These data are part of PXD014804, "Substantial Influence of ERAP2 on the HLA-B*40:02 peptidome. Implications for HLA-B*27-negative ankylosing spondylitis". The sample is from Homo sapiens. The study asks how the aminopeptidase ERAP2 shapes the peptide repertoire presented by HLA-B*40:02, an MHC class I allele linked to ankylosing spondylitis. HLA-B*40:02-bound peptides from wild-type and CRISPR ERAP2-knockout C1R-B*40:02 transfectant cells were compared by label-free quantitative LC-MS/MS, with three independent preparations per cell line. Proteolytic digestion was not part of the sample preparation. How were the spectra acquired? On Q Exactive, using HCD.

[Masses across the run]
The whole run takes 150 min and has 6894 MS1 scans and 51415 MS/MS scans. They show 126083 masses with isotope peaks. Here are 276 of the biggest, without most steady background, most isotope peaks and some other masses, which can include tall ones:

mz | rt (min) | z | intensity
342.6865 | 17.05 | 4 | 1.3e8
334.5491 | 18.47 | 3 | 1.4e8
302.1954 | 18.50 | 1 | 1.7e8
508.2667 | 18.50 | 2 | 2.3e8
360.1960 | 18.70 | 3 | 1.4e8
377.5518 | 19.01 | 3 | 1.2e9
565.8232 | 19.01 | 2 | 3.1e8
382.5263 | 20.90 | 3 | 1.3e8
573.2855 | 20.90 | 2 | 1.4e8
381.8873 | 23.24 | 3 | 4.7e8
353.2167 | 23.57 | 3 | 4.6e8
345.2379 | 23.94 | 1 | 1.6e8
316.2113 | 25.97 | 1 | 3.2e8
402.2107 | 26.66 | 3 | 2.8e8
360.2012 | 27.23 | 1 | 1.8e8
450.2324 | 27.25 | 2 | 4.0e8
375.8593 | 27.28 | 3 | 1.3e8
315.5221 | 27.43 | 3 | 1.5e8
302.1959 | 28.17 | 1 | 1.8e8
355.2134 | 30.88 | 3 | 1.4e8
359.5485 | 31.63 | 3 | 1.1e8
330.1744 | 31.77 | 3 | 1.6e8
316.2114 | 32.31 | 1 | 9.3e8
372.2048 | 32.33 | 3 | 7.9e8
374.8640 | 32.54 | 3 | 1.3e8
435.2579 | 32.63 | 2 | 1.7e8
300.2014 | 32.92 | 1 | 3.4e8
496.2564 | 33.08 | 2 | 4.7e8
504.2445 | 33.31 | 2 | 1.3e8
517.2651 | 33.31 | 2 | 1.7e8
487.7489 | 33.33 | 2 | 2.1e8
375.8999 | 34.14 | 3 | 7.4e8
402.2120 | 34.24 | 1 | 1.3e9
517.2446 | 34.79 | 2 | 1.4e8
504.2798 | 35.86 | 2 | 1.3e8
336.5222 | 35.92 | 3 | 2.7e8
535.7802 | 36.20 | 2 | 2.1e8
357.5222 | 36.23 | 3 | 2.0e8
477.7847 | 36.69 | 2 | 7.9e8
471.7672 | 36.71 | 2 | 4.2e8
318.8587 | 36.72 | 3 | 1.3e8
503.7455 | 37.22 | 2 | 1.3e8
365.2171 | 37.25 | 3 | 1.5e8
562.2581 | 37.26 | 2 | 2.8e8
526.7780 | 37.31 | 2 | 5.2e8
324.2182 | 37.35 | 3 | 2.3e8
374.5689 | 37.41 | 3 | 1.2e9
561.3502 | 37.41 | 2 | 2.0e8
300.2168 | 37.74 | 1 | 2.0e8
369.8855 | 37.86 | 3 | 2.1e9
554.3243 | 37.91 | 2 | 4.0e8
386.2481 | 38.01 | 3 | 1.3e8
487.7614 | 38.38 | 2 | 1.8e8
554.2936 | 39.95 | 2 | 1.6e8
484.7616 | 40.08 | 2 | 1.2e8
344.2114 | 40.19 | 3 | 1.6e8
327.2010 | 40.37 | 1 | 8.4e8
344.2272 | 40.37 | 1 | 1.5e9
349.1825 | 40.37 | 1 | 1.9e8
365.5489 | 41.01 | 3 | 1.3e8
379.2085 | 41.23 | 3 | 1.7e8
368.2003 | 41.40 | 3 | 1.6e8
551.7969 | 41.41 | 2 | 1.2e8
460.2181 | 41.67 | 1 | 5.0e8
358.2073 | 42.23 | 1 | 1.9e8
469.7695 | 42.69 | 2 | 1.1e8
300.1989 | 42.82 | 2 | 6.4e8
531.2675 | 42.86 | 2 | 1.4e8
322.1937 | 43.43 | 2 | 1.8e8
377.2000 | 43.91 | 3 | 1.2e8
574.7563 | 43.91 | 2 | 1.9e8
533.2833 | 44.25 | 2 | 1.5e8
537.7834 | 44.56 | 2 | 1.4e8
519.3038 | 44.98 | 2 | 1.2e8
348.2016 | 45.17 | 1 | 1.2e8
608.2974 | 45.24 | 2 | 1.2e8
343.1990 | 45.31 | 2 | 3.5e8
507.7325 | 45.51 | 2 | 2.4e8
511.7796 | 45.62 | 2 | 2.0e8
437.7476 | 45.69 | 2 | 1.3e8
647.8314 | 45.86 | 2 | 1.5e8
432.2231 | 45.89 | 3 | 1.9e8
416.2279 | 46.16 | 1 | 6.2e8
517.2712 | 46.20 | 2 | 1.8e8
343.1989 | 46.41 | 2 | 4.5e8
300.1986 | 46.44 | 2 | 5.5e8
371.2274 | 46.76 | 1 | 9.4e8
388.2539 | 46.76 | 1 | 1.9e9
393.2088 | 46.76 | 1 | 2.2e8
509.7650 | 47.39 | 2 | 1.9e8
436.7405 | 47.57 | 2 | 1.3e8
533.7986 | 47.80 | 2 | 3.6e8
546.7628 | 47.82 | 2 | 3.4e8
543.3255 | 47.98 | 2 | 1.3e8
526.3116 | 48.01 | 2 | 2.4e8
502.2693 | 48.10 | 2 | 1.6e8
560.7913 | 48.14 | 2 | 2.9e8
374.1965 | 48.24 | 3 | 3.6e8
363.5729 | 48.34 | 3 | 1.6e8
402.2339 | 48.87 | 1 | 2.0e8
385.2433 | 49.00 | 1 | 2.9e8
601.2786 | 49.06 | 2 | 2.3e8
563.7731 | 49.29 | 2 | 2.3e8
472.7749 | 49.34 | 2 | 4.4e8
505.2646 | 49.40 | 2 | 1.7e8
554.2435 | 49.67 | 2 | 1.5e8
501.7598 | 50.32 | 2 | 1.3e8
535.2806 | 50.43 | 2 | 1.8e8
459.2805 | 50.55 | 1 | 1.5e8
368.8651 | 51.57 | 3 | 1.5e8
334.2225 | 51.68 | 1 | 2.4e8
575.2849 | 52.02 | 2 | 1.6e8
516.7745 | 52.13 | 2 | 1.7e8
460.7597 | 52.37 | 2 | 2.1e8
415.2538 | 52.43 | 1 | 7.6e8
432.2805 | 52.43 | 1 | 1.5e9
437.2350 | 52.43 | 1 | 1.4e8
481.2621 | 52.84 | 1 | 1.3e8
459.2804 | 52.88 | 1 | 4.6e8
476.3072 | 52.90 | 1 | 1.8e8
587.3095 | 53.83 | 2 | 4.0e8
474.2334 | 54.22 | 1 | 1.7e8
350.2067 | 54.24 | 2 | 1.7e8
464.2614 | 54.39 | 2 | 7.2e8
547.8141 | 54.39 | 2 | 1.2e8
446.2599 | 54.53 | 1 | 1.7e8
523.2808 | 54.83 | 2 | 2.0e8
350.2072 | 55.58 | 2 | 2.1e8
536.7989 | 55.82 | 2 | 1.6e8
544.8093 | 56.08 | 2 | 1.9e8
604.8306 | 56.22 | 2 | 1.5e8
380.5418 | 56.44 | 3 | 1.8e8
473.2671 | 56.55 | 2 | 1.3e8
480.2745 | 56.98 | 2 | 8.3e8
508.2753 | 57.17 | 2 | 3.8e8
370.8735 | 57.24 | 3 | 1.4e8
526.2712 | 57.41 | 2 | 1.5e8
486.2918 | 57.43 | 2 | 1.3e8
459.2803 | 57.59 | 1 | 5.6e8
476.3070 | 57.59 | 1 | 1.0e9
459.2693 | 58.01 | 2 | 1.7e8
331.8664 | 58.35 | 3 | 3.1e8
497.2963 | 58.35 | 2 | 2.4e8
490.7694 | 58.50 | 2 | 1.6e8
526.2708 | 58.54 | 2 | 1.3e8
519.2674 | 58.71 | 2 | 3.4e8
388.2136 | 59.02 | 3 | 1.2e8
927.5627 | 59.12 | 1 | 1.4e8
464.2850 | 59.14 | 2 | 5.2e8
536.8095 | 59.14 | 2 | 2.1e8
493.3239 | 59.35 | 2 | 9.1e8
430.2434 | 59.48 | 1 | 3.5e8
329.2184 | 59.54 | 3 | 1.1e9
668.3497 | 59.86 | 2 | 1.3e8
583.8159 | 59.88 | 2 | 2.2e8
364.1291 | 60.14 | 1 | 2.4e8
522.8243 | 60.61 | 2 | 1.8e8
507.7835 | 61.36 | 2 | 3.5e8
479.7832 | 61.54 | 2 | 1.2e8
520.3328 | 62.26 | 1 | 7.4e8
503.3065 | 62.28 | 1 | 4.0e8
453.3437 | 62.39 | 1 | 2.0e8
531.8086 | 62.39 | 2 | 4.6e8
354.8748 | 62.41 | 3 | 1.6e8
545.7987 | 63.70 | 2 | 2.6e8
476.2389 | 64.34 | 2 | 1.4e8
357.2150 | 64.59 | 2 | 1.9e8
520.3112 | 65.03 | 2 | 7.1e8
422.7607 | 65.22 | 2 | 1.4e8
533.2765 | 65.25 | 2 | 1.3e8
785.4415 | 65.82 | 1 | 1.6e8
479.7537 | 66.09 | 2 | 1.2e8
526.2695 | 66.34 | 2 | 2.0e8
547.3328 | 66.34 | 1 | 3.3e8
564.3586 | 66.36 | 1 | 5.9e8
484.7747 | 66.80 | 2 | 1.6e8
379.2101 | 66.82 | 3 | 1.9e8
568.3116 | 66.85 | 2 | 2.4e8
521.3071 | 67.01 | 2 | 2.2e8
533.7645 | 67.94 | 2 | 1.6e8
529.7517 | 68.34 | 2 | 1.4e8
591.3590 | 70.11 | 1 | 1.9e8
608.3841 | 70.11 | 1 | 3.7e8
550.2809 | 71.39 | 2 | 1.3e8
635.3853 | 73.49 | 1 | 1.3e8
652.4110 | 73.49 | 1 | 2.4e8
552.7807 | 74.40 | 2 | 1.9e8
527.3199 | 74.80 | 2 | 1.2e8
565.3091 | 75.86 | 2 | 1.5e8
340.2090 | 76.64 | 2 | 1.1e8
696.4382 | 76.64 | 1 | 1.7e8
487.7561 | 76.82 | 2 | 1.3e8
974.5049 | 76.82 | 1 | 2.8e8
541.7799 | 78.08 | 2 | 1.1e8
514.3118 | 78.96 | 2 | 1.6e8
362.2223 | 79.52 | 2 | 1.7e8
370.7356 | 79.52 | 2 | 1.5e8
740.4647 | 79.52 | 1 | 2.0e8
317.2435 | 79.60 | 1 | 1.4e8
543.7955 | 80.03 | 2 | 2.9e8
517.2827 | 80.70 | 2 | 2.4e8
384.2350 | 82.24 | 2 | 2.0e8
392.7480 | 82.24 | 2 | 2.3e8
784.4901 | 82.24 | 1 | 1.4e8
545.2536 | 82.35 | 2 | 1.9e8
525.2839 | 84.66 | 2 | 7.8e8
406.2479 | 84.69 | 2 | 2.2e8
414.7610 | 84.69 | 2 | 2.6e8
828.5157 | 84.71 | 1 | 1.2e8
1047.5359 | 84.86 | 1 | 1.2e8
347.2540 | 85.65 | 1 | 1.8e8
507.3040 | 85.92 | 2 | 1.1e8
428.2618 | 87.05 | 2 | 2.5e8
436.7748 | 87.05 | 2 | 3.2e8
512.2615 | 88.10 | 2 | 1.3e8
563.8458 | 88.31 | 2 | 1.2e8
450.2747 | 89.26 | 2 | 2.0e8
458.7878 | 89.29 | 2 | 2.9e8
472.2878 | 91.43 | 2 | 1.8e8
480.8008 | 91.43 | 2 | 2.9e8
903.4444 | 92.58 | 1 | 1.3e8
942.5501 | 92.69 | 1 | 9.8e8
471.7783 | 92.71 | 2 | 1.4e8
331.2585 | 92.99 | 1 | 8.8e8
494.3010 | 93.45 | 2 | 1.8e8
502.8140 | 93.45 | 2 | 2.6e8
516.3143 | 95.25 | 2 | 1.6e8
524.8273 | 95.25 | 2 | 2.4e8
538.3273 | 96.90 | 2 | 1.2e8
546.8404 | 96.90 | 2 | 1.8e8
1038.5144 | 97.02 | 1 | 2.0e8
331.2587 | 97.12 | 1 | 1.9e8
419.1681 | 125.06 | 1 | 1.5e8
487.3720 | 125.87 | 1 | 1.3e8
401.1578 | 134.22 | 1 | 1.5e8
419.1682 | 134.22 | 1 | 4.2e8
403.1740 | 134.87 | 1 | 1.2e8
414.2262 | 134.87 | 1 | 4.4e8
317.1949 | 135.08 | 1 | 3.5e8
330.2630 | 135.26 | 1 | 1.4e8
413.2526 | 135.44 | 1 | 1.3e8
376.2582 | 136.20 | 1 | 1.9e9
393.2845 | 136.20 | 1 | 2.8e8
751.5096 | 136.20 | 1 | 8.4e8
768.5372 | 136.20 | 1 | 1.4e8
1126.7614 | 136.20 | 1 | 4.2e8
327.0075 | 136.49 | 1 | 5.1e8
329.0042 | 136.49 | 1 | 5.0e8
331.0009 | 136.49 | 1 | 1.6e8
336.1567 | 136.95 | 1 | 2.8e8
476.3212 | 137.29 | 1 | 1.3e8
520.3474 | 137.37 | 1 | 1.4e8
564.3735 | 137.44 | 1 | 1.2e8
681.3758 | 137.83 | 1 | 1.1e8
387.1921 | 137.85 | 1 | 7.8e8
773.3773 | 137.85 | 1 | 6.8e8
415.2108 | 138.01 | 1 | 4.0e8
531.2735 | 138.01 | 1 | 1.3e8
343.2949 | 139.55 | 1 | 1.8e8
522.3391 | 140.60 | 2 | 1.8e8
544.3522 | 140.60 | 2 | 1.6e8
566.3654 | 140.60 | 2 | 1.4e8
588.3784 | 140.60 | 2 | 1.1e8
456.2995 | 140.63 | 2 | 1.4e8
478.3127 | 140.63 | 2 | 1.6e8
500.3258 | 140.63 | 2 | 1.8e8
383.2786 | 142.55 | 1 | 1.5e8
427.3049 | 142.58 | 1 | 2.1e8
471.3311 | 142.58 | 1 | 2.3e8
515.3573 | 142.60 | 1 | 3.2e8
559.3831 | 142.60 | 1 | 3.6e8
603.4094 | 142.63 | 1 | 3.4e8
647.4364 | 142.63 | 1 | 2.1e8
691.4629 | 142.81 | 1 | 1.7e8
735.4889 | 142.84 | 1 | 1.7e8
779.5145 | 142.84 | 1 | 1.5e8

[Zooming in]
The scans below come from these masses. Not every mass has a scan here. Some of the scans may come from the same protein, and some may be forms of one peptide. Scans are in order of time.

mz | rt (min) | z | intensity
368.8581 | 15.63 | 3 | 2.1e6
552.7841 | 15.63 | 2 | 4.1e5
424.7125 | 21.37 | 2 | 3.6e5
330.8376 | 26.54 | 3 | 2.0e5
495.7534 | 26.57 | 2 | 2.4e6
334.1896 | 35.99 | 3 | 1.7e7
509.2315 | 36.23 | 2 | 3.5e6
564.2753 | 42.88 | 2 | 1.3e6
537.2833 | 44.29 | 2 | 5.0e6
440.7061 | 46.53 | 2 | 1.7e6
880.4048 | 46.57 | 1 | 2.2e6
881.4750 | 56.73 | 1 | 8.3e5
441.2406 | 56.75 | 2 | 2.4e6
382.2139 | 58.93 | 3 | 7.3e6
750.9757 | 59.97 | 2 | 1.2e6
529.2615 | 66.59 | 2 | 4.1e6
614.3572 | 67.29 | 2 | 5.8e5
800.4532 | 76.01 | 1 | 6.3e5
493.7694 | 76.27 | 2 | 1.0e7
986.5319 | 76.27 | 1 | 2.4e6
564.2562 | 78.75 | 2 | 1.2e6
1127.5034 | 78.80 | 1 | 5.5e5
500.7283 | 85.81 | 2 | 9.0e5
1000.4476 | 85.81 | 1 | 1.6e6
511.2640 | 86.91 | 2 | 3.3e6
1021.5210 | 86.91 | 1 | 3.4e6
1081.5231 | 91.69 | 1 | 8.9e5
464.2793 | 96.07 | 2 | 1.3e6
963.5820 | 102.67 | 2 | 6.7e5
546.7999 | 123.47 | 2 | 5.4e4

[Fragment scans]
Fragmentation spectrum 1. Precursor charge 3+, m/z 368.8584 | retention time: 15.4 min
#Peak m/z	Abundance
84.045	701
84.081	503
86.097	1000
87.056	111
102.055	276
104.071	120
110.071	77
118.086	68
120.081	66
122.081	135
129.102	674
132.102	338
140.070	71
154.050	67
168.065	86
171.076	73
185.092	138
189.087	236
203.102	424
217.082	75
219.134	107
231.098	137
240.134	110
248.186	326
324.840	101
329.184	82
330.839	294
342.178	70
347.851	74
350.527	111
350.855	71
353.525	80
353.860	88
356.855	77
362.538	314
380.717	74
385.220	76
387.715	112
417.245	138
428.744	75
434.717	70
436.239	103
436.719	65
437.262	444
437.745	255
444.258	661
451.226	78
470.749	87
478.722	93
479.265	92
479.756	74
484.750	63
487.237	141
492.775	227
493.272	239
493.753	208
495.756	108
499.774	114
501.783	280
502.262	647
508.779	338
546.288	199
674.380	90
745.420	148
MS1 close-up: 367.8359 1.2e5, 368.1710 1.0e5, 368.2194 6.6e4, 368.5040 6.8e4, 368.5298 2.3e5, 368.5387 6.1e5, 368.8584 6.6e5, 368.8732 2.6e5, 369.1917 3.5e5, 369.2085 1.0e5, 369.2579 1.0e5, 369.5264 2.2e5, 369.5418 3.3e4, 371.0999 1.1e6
Peptide: TEREQKNSL - good, 95%
Source protein: Protein bicaudal D homolog 2 (BICD2, Q8TD16)
Peak assignments: E-H2O immonium (84.045) | K-NH3 immonium (84.081) | L/I immonium (86.097) | N immonium (87.056) | E immonium (102.055) | y1 (132.102) | a2 (203.102) | y2 (219.134) | b2 (231.098) | b7-H2O²⁺ (434.717) | y7²⁺ (437.745) | b8-NH3²⁺ (478.722) | b8²⁺ (487.237) | y8-NH3²⁺ (493.753) | y8²⁺ (502.262)
Probable co-eluting peptide: TEKAKEERL (3+, m/z 368.54): y3 (417.245) | y4 (546.288) | y5 (674.380) | y6 (745.420)

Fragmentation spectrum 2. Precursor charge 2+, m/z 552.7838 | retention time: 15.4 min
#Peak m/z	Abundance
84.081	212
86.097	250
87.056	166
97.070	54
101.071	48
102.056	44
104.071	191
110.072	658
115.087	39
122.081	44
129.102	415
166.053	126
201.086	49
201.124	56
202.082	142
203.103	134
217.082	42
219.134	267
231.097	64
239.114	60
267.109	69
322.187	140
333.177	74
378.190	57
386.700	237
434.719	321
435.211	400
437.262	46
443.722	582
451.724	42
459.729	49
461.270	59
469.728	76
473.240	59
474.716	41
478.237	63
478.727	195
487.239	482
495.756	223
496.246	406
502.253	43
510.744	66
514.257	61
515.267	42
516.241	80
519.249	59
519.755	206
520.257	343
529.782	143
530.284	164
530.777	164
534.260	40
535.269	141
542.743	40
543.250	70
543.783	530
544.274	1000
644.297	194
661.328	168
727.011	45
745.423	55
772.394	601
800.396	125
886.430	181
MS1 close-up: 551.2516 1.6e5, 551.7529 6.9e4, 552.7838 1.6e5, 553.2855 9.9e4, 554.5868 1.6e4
The same neutral mass as scan 1, at another charge and at about the same time. The peaks in common include scan 1's b2, b8²⁺ and y2.
Peptide: TEREQKNSL - firm, 99%
Source protein: Protein bicaudal D homolog 2 (BICD2, Q8TD16)
Peak assignments: K-NH3 immonium (84.081) | L/I immonium (86.097) | N immonium (87.056) | Q immonium (101.071) | E immonium (102.056) | y2-H2O (201.124) | NS internal (202.082) | a2 (203.103) | y2 (219.134) | b2 (231.097) | y3 (333.177) | b6-NH3²⁺ (378.190) | b6²⁺ (386.700) | b7-H2O²⁺ (434.719) | b7-NH3²⁺ (435.211) | b7²⁺ (443.722) | y4 (461.270) | b8-H2O²⁺ (478.237) | b8-NH3²⁺ (478.727) | b8²⁺ (487.239) | b4 (516.241) | EREQ internal (543.250) | p-H2O²⁺ (543.783) | p-NH3²⁺ (544.274) | b5 (644.297) | b6 (772.394) | b7 (886.430)

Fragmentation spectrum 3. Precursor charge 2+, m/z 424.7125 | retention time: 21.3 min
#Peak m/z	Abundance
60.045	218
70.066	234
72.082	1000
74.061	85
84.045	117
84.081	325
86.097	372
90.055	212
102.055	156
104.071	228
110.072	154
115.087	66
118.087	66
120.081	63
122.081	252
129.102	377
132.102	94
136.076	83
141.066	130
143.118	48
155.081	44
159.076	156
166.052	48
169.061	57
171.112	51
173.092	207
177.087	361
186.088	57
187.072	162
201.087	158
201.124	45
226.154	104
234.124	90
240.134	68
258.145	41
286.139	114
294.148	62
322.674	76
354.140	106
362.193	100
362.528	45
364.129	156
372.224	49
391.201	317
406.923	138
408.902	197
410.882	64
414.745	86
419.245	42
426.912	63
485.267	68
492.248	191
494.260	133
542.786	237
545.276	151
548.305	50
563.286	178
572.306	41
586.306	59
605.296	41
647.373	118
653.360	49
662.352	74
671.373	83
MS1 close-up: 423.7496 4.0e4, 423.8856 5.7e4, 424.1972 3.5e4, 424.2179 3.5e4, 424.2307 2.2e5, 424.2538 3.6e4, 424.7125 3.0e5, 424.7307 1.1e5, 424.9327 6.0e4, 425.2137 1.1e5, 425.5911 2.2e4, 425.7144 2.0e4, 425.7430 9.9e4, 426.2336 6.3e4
Peptide: ADVATPKM[Oxidation] - firm, 99%
Source protein: Protein ELYS (AHCTF1, Q8WYP5)
Peak assignments: P immonium (70.066) | V immonium (72.082) | T immonium (74.061) | K-NH3 immonium (84.081) | y1-CH4SO (102.055) | a2 (159.076) | y1 (166.052) | b2-H2O (169.061) | b2 (187.072) | a3 (258.145) | b3 (286.139) | y2 (294.148) | y6-H2O²⁺ (322.674) | y3 (391.201) | y4 (492.248) | y5-H2O (545.276) | y5 (563.286) | y6 (662.352)
Probable co-eluting peptide: AEVKGSVSA (2+, m/z 424.23): y1 (90.055) | y2 (177.087) | b2 (201.087) | y6 (548.305) | b6 (572.306) | y7 (647.373) | b7 (671.373)

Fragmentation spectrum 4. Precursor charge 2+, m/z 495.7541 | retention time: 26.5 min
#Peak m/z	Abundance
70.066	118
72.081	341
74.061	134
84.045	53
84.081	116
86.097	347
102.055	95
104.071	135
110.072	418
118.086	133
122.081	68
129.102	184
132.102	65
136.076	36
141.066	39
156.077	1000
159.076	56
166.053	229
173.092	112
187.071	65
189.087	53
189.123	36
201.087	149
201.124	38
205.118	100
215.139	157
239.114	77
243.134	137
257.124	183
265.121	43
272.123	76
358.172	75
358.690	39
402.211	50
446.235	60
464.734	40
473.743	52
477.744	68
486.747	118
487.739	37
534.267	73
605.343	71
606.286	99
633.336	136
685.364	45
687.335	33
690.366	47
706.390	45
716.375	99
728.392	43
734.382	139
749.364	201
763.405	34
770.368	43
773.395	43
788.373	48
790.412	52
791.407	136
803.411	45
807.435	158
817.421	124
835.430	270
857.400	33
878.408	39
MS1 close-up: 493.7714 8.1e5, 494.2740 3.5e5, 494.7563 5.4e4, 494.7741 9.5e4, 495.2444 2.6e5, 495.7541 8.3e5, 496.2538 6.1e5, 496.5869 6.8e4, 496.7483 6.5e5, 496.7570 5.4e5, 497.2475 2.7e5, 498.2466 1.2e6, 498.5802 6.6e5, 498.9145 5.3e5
Peptide: RDVYVTTH - firm, 99%
Source protein: E3 ubiquitin-protein ligase RNF4 (RNF4, P78317)
Peak assignments: V immonium (72.081) | T immonium (74.061) | H immonium (110.072) | Y immonium (136.076) | y1 (156.077) | VT internal (201.124) | y2-H2O (239.114) | y2 (257.124) | y3 (358.172) | b6-H2O²⁺ (358.690) | p-H2O²⁺ (486.747) | b4 (534.267) | a5 (605.343) | b5 (633.336) | a6 (706.390) | b6-H2O (716.375) | b6 (734.382) | a7 (807.435) | b7-H2O (817.421) | b7 (835.430)

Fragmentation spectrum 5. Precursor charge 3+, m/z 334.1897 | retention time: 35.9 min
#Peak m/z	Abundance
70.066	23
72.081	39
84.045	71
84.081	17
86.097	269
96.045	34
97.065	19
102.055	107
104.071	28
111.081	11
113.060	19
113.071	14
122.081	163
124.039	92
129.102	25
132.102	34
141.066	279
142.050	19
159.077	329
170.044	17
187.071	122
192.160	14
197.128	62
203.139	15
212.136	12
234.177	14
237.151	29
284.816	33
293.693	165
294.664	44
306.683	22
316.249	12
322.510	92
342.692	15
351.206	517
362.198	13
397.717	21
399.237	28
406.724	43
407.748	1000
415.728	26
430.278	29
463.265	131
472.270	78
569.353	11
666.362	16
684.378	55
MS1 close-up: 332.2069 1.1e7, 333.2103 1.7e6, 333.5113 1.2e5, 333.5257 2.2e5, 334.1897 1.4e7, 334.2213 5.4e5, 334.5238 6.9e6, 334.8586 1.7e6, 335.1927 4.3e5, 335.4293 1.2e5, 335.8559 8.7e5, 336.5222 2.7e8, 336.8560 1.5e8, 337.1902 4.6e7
Peptide: GEIDRARAI - firm, 99%
Source protein: Pre-mRNA-splicing factor SYF1 (XAB2, Q9HCS7)
Peak assignments: E-H2O immonium (84.045) | L/I immonium (86.097) | E immonium (102.055) | y1 (132.102) | a2 (159.077) | b2 (187.071) | y2 (203.139) | y5²⁺ (293.693) | y6-NH3²⁺ (342.692) | y6²⁺ (351.206) | y7-NH3²⁺ (399.237) | y7²⁺ (407.748) | y4 (430.278) | y8-H2O²⁺ (463.265) | y8²⁺ (472.270) | y5-NH3 (569.353) | y6-NH3 (684.378)

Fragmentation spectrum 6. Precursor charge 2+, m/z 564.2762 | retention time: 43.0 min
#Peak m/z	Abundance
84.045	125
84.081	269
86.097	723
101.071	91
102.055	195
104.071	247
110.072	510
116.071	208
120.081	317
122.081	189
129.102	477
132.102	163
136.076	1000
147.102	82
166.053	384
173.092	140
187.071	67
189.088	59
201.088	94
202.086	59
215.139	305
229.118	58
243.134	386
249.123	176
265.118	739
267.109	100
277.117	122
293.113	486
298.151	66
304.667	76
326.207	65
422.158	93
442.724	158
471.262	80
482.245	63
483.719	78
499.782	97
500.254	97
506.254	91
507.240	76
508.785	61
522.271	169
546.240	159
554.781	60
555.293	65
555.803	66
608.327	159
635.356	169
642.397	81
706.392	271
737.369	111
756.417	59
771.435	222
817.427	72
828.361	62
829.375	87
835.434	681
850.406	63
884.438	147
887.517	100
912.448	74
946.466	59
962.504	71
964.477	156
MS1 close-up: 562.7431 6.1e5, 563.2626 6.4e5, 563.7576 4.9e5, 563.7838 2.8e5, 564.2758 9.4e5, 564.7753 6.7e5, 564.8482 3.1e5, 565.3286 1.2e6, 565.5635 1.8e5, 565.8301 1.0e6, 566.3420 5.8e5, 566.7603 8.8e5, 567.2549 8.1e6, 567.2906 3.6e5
Peptide: YEEAIRTVM[Oxidation] - firm, 99%
Source protein: Pre-mRNA-splicing factor SYF1 (XAB2, Q9HCS7)
Peak assignments: E-H2O immonium (84.045) | L/I immonium (86.097) | E immonium (102.055) | Y immonium (136.076) | y1 (166.053) | EA-CO internal (173.092) | EA internal (201.088) | y2 (265.118) | b2 (293.113) | b3 (422.158) | y4 (522.271) | y5 (635.356) | y6-CH4SO (642.397) | y6 (706.392) | y7-CH4SO (771.435) | y7-H2O (817.427) | y7 (835.434) | y8-H2O (946.466) | y8 (964.477)

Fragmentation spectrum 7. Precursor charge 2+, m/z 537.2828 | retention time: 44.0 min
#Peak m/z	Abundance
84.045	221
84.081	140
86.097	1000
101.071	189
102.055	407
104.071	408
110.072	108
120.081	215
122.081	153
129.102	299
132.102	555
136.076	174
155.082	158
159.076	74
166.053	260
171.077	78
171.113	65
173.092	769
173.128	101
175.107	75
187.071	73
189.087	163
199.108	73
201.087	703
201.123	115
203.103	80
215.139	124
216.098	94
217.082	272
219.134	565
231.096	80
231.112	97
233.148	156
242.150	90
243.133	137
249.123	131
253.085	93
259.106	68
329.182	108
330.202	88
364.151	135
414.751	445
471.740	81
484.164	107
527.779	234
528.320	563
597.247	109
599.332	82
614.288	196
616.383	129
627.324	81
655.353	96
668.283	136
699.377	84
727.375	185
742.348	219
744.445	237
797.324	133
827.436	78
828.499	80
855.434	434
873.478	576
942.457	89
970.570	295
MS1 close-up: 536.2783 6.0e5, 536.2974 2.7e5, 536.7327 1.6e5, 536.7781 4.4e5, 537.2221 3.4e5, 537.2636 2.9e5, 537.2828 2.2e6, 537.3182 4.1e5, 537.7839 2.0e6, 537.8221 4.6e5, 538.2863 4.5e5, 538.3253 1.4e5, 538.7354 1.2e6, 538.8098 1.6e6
Peptide: AEEQRIQSL - firm, 99%
Source protein: Coiled-coil domain-containing protein 93 (CCDC93, Q567U6)
Peak assignments: E-H2O immonium (84.045) | L/I immonium (86.097) | Q immonium (101.071) | E immonium (102.055) | y1 (132.102) | a2 (173.092) | b2 (201.087) | y2-H2O (201.123) | QS internal (216.098) | y2 (219.134) | IQ internal (242.150) | y3-H2O (329.182) | b8²⁺ (471.740) | b5 (614.288) | y5 (616.383) | a6 (699.377) | b6 (727.375) | a7 (827.436) | b7 (855.434) | y7 (873.478) | b8 (942.457)

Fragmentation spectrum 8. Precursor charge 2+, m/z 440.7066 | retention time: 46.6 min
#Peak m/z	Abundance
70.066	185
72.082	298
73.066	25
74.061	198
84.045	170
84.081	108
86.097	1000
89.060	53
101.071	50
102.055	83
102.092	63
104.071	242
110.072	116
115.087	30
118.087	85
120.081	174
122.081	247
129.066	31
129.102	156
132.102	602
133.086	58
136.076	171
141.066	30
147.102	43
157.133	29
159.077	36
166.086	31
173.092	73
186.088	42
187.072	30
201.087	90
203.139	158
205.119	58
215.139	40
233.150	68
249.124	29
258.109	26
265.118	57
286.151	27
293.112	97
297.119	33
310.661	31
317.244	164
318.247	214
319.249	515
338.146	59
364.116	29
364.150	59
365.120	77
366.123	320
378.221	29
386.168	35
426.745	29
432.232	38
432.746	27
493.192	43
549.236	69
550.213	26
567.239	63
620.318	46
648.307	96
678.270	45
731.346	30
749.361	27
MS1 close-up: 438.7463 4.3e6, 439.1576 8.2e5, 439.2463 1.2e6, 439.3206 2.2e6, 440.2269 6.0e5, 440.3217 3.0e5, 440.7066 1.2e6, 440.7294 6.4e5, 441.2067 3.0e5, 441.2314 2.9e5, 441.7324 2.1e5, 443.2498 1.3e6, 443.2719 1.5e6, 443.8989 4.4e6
Peptide: YEAEGQAL - firm, 99%
Source protein: Protein bicaudal D homolog 2 (BICD2, Q8TD16)
Peak assignments: E-H2O immonium (84.045) | L/I immonium (86.097) | Q immonium (101.071) | E immonium (102.055) | y1 (132.102) | Y immonium (136.076) | y2 (203.139) | AEG internal (258.109) | a2 (265.118) | b2 (293.112) | b3 (364.150) | AEGQ internal (386.168) | b4 (493.192) | b5 (550.213) | b6 (678.270)

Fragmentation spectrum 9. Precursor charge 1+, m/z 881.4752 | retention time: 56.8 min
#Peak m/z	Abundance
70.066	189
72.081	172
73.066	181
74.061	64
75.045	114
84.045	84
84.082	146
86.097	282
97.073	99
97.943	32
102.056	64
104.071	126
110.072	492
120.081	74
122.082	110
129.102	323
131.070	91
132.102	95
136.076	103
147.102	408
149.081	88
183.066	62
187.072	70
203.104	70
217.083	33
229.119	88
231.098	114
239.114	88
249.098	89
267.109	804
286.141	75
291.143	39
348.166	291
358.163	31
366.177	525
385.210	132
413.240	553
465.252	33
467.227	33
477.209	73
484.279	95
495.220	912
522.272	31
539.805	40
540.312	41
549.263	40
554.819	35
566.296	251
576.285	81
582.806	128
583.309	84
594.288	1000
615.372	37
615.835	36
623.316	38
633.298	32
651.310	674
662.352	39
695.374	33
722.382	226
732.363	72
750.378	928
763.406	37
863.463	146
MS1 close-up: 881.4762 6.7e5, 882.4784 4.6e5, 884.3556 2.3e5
Peptide: HEVEVGVL - firm, 99%
Source protein: Protein ELYS (AHCTF1, Q8WYP5)
Peak assignments: V immonium (72.081) | E-H2O immonium (84.045) | L/I immonium (86.097) | E immonium (102.056) | H immonium (110.072) | y1 (132.102) | EV internal (229.119) | a2 (239.114) | b2 (267.109) | EVG internal (286.141) | EVE internal (358.163) | b3 (366.177) | VEVG internal (385.210) | a4 (467.227) | b4-H2O (477.209) | b4 (495.220) | a5 (566.296) | b5 (594.288) | y6 (615.372) | a6 (623.316) | b6-H2O (633.298) | b6 (651.310) | a7 (722.382) | b7-H2O (732.363) | b7 (750.378) | p-H2O (863.463)

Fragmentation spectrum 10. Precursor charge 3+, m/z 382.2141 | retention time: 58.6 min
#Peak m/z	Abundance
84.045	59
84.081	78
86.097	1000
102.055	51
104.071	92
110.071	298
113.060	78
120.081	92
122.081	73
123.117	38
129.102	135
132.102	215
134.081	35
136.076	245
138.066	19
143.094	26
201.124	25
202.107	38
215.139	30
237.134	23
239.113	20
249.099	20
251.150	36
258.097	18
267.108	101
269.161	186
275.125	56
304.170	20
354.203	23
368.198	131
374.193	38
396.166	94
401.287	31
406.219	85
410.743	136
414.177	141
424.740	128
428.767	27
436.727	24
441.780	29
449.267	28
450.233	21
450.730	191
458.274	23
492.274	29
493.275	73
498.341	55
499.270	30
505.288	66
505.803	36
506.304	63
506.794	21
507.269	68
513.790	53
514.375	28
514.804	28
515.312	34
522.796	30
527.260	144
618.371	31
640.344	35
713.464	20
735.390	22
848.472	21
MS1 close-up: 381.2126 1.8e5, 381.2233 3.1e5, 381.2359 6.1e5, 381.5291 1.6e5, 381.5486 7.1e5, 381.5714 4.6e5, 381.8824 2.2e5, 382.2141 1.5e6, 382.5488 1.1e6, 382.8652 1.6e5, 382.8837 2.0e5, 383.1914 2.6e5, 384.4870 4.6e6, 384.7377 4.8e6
Peptide: HEFLLVHHL - firm, 99%
Source protein: Protein ELYS (AHCTF1, Q8WYP5)
Peak assignments: E-H2O immonium (84.045) | L/I immonium (86.097) | E immonium (102.055) | H immonium (110.071) | F immonium (120.081) | y1 (132.102) | VH internal (237.134) | a2 (239.113) | b2-H2O (249.099) | y2-H2O (251.150) | b2 (267.108) | y2 (269.161) | HH internal (275.125) | VHH internal (374.193) | b3-H2O (396.166) | y3 (406.219) | b3 (414.177) | y4 (505.288) | b8²⁺ (507.269) | b4 (527.260) | y5 (618.371) | b5 (640.344)

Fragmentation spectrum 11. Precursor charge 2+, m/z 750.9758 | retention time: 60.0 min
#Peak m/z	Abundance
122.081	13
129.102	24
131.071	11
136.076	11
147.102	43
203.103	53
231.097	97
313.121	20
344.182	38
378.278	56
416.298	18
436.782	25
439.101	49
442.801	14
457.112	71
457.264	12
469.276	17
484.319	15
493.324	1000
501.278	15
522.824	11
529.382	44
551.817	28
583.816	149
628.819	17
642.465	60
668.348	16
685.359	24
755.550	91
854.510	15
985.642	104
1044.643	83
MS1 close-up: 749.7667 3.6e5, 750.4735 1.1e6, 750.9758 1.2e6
Peptide: none found

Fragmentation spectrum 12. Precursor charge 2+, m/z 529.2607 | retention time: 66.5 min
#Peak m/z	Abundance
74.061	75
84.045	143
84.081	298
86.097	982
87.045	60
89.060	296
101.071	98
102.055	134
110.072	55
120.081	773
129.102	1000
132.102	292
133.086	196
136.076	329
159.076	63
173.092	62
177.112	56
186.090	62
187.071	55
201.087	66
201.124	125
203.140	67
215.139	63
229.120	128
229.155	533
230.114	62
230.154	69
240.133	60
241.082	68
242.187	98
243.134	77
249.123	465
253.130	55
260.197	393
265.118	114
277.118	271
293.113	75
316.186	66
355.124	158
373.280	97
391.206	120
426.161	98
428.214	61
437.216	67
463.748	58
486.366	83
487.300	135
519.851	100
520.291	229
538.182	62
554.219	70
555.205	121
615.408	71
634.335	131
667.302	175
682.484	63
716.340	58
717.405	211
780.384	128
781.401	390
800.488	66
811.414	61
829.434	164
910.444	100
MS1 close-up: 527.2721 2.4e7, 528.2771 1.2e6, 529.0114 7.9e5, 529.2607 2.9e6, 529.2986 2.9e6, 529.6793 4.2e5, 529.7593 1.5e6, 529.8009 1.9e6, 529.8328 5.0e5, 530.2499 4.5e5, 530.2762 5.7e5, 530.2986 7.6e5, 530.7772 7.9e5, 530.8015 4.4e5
Peptide: FEFM[Oxidation]QRAL - firm, 99%
Source protein: NELL2-interacting cell ontogeny regulator 1 (NICOL1, Q5BLP8)
Peak assignments: E-H2O immonium (84.045) | L/I immonium (86.097) | Q immonium (101.071) | E immonium (102.055) | F immonium (120.081) | y1 (132.102) | y2 (203.140) | a2 (249.123) | b2 (277.118) | y6²⁺ (391.206) | y4 (487.300) | y5 (634.335) | y6-CH4SO (717.405) | y6 (781.401) | y7 (910.444)

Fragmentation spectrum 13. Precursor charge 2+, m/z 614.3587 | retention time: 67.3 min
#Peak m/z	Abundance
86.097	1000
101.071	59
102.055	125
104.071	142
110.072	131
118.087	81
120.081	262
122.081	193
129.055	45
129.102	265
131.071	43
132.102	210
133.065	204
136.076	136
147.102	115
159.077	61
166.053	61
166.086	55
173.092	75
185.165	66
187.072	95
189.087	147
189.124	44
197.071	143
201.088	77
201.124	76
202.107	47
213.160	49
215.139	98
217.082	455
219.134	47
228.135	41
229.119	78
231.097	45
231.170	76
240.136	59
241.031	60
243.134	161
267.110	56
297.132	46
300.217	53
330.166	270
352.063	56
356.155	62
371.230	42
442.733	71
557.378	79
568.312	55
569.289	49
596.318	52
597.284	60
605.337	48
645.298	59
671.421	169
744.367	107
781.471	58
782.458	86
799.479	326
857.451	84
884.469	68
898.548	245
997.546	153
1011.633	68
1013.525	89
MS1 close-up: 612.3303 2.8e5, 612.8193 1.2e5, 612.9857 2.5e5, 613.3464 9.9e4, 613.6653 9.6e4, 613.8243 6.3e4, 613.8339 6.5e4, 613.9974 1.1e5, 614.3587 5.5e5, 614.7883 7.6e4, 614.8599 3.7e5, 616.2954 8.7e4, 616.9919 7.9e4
Peptide: SEIVQNGRLIV - firm, 99%
Source protein: E3 ubiquitin-protein ligase RNF4 (RNF4, P78317)
Peak assignments: L/I immonium (86.097) | Q immonium (101.071) | E immonium (102.055) | y1 (118.087) | a2 (189.087) | y2-H2O (213.160) | EI-CO internal (215.139) | b2 (217.082) | VQ internal (228.135) | y2 (231.170) | EI internal (243.134) | b3 (330.166) | b8²⁺ (442.733) | y5 (557.378) | y6 (671.421) | y7-NH3 (782.458) | y7 (799.479) | y8 (898.548) | b9 (997.546) | y9 (1011.633)

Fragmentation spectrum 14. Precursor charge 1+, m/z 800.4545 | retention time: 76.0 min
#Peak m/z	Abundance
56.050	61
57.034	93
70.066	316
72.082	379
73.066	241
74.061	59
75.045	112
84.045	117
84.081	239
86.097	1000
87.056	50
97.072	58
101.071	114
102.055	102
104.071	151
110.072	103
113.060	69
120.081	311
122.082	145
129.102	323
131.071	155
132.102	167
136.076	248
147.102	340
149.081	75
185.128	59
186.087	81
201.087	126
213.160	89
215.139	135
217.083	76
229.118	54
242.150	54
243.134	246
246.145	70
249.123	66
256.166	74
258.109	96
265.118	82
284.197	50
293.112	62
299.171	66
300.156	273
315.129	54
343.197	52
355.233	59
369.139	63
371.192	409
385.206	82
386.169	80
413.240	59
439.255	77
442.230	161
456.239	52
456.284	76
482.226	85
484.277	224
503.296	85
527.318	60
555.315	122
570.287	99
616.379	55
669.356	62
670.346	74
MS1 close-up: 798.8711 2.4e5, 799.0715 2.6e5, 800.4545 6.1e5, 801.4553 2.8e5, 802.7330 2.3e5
Peptide: AEVALANL - good, 95%
Source protein: Protein bicaudal D homolog 2 (BICD2, Q8TD16) (or a close relative)
Peak assignments: V immonium (72.082) | E-H2O immonium (84.045) | L/I immonium (86.097) | N immonium (87.056) | E immonium (102.055) | y1 (132.102) | b2 (201.087) | y2 (246.145) | ALA internal (256.166) | VAL internal (284.197) | y3-H2O (299.171) | b3 (300.156) | a4 (343.197) | VALA internal (355.233) | b4 (371.192) | y4-NH3 (413.240) | a5 (456.284) | b5 (484.277) | a6 (527.318) | b6 (555.315) | b7 (669.356)

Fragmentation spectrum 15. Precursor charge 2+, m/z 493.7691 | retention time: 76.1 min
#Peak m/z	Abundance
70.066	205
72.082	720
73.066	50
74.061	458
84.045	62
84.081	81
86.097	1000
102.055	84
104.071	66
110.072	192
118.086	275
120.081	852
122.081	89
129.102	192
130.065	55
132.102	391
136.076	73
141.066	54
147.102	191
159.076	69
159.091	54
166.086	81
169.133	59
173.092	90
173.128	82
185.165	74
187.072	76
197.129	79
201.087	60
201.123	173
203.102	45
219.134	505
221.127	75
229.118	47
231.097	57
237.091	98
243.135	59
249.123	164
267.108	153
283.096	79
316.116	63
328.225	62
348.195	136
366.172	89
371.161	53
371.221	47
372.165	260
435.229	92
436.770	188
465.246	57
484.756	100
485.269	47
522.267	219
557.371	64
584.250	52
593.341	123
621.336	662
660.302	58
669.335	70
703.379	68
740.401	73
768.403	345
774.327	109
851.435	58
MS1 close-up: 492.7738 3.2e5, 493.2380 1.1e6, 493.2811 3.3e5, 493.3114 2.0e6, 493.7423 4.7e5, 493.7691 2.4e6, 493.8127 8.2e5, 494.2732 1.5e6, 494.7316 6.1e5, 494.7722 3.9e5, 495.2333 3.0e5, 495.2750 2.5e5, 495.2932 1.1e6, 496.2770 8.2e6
Peptide: HEVVGVFTV - firm, 99%
Source protein: Cytosolic 10-formyltetrahydrofolate dehydrogenase (ALDH1L1, O75891)
Peak assignments: V immonium (72.082) | T immonium (74.061) | E-H2O immonium (84.045) | E immonium (102.055) | H immonium (110.072) | y1 (118.086) | F immonium (120.081) | y2-H2O (201.123) | y2 (219.134) | FT-CO internal (221.127) | EV internal (229.118) | FT internal (249.123) | b2 (267.108) | y3-H2O (348.195) | b8²⁺ (435.229) | b4 (465.246) | b5 (522.267) | a6 (593.341) | b6 (621.336) | b7 (768.403) | b8-H2O (851.435)

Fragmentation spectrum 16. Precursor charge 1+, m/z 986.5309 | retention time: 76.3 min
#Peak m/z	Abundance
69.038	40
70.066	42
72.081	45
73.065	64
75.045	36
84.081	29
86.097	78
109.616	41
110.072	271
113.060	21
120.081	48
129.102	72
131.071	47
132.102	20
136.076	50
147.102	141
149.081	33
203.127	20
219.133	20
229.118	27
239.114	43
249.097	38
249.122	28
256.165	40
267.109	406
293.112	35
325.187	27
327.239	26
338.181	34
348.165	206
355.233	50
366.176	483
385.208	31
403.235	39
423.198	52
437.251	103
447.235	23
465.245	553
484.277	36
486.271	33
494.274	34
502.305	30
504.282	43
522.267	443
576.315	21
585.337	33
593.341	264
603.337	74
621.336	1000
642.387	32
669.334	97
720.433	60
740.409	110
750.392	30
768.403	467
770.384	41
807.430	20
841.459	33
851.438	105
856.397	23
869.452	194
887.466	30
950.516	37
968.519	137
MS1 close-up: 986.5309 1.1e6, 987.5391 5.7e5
The same neutral mass as scan 15, at another charge and at about the same time. Shared peaks include that scan's b2, b4, b5, b6, b7 and y2.
Peptide: HEVVGVFTV - firm, 99%
Source protein: Cytosolic 10-formyltetrahydrofolate dehydrogenase (ALDH1L1, O75891)
Peak assignments: V immonium (72.081) | H immonium (110.072) | F immonium (120.081) | y2 (219.133) | EV internal (229.118) | a2 (239.114) | FT internal (249.122) | VVG internal (256.165) | b2 (267.109) | a3 (338.181) | VVGV internal (355.233) | b3 (366.176) | EVVG internal (385.208) | VGVF internal (403.235) | a4 (437.251) | b4-H2O (447.235) | b4 (465.245) | a5 (494.274) | y5-H2O (504.282) | b5 (522.267) | a6 (593.341) | b6 (621.336) | y7 (720.433) | a7 (740.409) | b7-H2O (750.392) | b7 (768.403) | a8 (841.459) | b8-H2O (851.438) | b8 (869.452) | p-H2O (968.519)

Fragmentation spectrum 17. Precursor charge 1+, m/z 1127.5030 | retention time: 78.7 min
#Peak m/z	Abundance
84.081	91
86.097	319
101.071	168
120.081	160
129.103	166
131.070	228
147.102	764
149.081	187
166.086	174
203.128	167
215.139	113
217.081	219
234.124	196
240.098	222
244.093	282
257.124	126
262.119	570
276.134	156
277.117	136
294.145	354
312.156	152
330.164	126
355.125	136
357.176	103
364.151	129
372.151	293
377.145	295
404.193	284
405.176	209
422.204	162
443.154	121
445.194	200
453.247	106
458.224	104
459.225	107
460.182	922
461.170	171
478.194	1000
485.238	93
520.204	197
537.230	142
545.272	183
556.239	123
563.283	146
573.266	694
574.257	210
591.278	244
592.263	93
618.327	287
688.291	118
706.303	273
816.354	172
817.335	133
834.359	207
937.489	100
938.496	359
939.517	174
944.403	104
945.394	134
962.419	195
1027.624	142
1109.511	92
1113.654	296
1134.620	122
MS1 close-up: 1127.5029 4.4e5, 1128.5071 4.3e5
Peptide: NFDTIDQQF - firm, 99%
Source protein: Protein ELYS (AHCTF1, Q8WYP5)
Peak assignments: L/I immonium (86.097) | Q immonium (101.071) | F immonium (120.081) | y1 (166.086) | TI internal (215.139) | DT internal (217.081) | a2 (234.124) | DQ internal (244.093) | QQ internal (257.124) | b2 (262.119) | y2-H2O (276.134) | y2 (294.145) | DTI-H2O internal (312.156) | DTI internal (330.164) | IDQ internal (357.176) | FDT internal (364.151) | DQQ internal (372.151) | b3 (377.145) | y3-H2O (404.193) | y3 (422.204) | DTID internal (445.194) | TIDQ internal (458.224) | b4-H2O (460.182) | b4-NH3 (461.170) | b4 (478.194) | IDQQ internal (485.238) | y4-NH3 (520.204) | y4 (537.230) | a5 (563.283) | b5-H2O (573.266) | b5-NH3 (574.257) | b5 (591.278) | b6-H2O (688.291) | b6 (706.303) | b7-H2O (816.354) | b7-NH3 (817.335) | b7 (834.359) | b8-H2O (944.403) | b8-NH3 (945.394) | b8 (962.419)

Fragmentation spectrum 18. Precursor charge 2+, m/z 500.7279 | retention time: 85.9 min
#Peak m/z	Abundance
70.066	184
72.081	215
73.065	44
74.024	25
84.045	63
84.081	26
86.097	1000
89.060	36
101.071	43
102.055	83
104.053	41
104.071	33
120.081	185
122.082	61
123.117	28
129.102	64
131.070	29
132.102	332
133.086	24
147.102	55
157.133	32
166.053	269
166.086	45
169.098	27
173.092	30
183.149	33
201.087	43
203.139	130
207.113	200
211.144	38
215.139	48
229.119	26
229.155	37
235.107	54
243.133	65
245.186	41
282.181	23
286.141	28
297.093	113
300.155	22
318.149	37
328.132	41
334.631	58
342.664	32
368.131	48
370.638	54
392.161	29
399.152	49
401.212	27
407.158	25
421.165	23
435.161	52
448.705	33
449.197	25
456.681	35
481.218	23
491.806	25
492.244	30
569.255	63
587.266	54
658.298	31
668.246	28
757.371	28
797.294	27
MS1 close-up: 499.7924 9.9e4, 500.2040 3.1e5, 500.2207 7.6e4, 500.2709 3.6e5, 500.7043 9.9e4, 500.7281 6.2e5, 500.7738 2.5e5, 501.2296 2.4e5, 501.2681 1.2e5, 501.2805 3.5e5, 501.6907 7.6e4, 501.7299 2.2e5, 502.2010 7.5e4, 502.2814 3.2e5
Peptide: SFDGIIAMM[Oxidation] - good, 95%
Source protein: Transcription elongation factor SPT4 (SUPT4H1, P63272)
Peak assignments: L/I immonium (86.097) | y1-CH4SO (102.055) | M immonium (104.053) | F immonium (120.081) | y1 (166.053) | a2 (207.113) | b2 (235.107) | DGI internal (286.141) | y2 (297.093) | y3 (368.131) | b4 (407.158) | y4 (481.218)

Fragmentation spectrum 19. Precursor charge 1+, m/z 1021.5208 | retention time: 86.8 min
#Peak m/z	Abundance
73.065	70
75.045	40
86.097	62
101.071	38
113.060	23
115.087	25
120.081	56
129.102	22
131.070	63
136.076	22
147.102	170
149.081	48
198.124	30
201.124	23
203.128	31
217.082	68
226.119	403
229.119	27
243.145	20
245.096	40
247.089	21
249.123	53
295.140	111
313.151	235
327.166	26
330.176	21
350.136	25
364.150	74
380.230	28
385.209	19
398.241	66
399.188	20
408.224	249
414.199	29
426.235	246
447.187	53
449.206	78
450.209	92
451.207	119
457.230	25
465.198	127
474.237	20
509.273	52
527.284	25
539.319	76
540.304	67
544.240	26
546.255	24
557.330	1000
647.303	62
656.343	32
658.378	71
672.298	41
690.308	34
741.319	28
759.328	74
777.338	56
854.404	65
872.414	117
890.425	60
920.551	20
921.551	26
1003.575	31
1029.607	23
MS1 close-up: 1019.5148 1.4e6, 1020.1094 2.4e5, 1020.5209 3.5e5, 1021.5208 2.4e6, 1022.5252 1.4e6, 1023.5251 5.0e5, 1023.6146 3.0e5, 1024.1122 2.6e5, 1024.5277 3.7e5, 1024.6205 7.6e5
Peptide: SEFTPQSIL - firm, 99%
Source protein: Protein ELYS (AHCTF1, Q8WYP5)
Peak assignments: L/I immonium (86.097) | Q immonium (101.071) | F immonium (120.081) | PQ-CO internal (198.124) | SI internal (201.124) | b2 (217.082) | PQ internal (226.119) | FT internal (249.123) | PQS-H2O internal (295.140) | PQS internal (313.151) | TPQ internal (327.166) | b3 (364.150) | TPQS internal (414.199) | PQSI internal (426.235) | b4-H2O (447.187) | b4 (465.198) | FTPQ internal (474.237) | y5-H2O (539.319) | y5-NH3 (540.304) | b5-H2O (544.240) | y5 (557.330) | y6 (658.378) | b6-H2O (672.298) | b6 (690.308) | b7-H2O (759.328) | b7 (777.338) | b8-H2O (872.414) | b8 (890.425)

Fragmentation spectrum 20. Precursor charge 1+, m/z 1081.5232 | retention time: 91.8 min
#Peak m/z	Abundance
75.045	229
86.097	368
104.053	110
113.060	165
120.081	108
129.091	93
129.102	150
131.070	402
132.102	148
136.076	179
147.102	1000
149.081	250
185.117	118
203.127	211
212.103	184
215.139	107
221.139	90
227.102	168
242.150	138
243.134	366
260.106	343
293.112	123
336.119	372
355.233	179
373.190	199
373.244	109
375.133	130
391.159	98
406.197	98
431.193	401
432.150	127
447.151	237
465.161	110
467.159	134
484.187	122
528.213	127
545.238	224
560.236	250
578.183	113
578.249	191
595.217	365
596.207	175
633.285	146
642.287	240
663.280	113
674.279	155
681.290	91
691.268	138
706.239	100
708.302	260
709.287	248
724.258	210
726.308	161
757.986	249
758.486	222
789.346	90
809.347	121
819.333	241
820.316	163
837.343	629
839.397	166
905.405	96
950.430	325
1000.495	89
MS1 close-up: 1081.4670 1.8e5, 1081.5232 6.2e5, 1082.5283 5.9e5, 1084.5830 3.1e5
Peptide: IEYGDMQLI - firm, 99%
Source protein: 6-phosphogluconate dehydrogenase, decarboxylating (PGD, P52209)
Peak assignments: L/I immonium (86.097) | M immonium (104.053) | y1 (132.102) | Y immonium (136.076) | a2 (215.139) | b2 (243.134) | YGD internal (336.119) | y3-H2O (355.233) | MQL internal (373.190) | y3 (373.244) | DMQ internal (375.133) | b3 (406.197) | EYGD internal (465.161) | YGDM internal (467.159) | b5-H2O (560.236) | b5 (578.249) | a6 (681.290) | b6 (709.287) | a7 (809.347) | b7-H2O (819.333) | b7-NH3 (820.316) | b7 (837.343) | y7 (839.397) | b8 (950.430)

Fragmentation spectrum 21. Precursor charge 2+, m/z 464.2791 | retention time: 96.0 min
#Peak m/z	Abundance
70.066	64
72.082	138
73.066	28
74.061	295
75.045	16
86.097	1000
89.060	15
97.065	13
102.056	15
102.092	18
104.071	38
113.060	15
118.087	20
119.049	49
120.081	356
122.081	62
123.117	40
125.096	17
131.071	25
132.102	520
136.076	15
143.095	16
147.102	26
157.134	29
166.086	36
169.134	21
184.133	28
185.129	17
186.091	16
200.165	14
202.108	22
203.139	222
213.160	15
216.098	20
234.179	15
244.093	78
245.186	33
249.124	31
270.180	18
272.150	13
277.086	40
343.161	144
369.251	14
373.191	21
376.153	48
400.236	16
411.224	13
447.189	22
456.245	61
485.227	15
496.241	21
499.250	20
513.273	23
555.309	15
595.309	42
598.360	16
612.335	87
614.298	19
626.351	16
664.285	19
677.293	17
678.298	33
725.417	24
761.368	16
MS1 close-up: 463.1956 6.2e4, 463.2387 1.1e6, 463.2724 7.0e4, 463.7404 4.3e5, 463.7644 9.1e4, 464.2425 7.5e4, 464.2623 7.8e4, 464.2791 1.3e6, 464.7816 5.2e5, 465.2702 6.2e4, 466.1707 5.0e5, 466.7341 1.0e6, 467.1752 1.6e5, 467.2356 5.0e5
Peptide: NEVIVGIAL - firm, 98%
Source protein: tRNA (guanine(6)-N(2))-methyltransferase THUMP3 (THUMPD3, Q9BV44)
Peak assignments: V immonium (72.082) | L/I immonium (86.097) | E immonium (102.056) | y1 (132.102) | y2-H2O (185.129) | y2 (203.139) | VI internal (213.160) | a2 (216.098) | b2 (244.093) | IVG internal (270.180) | b3 (343.161) | VIVG internal (369.251) | b4 (456.245) | b5 (555.309) | b6-NH3 (595.309) | b6 (612.335) | b7 (725.417)

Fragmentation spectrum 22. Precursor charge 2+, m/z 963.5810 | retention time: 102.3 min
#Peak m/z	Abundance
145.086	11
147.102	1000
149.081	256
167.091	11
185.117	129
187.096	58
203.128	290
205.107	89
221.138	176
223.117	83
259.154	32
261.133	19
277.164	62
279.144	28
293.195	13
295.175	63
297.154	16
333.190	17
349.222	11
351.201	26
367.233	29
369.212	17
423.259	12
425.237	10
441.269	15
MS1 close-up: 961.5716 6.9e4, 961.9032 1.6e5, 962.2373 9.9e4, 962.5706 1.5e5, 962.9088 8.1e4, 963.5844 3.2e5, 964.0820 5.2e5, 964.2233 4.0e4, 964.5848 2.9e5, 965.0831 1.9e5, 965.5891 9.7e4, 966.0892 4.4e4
Peptide: no confident match

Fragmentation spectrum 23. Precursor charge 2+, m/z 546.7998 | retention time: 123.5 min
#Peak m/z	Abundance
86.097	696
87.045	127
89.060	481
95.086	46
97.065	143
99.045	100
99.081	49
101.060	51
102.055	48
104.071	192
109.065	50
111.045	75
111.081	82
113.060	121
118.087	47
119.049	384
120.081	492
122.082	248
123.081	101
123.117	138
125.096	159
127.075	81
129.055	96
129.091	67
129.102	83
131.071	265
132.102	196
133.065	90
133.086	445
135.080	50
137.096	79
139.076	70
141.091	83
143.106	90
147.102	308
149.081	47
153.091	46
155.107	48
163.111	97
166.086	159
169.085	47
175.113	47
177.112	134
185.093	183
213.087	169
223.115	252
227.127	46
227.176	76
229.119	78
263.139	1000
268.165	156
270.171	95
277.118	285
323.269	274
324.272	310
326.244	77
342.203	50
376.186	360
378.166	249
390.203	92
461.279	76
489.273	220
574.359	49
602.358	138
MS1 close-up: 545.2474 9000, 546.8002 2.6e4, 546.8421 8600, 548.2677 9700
Peptide: FEVILIDPF - good, 90%
Source protein: Large ribosomal subunit protein eL15 (RPL15, P61313)
Peak assignments: L/I immonium (86.097) | E immonium (102.055) | F immonium (120.081) | y1 (166.086) | y2 (263.139) | b2 (277.118) | VIL internal (326.244) | EVI internal (342.203) | b3 (376.186) | y3 (378.166) | a4 (461.279) | b4 (489.273) | a5 (574.359) | b5 (602.358)

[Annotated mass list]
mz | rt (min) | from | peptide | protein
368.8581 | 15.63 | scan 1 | TEREQKNSL | BICD2
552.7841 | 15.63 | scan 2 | TEREQKNSL | BICD2
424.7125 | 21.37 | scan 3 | ADVATPKM[Oxidation] | AHCTF1
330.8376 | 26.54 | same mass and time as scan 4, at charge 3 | RDVYVTTH | RNF4
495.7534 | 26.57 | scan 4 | RDVYVTTH | RNF4
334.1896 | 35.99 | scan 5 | GEIDRARAI | XAB2
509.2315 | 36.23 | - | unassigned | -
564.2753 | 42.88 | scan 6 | YEEAIRTVM[Oxidation] | XAB2
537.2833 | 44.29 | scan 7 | AEEQRIQSL | CCDC93
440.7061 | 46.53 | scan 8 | YEAEGQAL | BICD2
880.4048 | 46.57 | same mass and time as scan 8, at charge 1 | YEAEGQAL | BICD2
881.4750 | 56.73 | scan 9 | HEVEVGVL | AHCTF1
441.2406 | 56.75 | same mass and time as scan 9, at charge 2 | HEVEVGVL | AHCTF1
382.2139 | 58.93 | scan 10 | HEFLLVHHL | AHCTF1
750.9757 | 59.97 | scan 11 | unassigned | -
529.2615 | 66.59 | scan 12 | FEFM[Oxidation]QRAL | NICOL1
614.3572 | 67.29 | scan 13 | SEIVQNGRLIV | RNF4
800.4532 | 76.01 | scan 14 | AEVALANL | BICD2 (or a close relative)
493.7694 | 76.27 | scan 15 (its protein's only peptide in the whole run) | HEVVGVFTV | ALDH1L1 (rests on one peptide)
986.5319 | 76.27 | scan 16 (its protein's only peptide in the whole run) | HEVVGVFTV | ALDH1L1 (rests on one peptide)
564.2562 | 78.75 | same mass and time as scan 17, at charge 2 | NFDTIDQQF | AHCTF1
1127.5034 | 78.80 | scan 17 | NFDTIDQQF | AHCTF1
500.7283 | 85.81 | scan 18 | SFDGIIAMM[Oxidation] | SUPT4H1
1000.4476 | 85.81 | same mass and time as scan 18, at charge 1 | SFDGIIAMM[Oxidation] | SUPT4H1
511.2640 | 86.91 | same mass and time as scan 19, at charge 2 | SEFTPQSIL | AHCTF1
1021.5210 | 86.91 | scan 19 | SEFTPQSIL | AHCTF1
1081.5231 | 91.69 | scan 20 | IEYGDMQLI | PGD
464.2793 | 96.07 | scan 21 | NEVIVGIAL | THUMPD3
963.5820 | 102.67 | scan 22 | unassigned | -
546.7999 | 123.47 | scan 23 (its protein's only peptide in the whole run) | FEVILIDPF | RPL15 (rests on one peptide)

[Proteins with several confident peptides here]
- Scans 1, 2, 8 and 14: 3 peptides of Protein bicaudal D homolog 2 (BICD2, Q8TD16). These scans cover residues 249-257, 474-481 and 704-711 of its 824 residues. 1 of the peptides could also come from a close relative.
- Scans 3, 9, 10, 17 and 19: 5 peptides of Protein ELYS (AHCTF1, Q8WYP5). These scans cover residues 951-959, 1195-1203, 1490-1497, 1556-1564 and 1760-1767 of its 2266 residues.
- Scans 4 and 13: 2 peptides of E3 ubiquitin-protein ligase RNF4 (RNF4, P78317). These scans cover residues 104-111 and 140-150 of its 190 residues.
- Scans 5 and 6: 2 peptides of Pre-mRNA-splicing factor SYF1 (XAB2, Q9HCS7). These scans cover residues 279-287 and 679-687 of its 855 residues.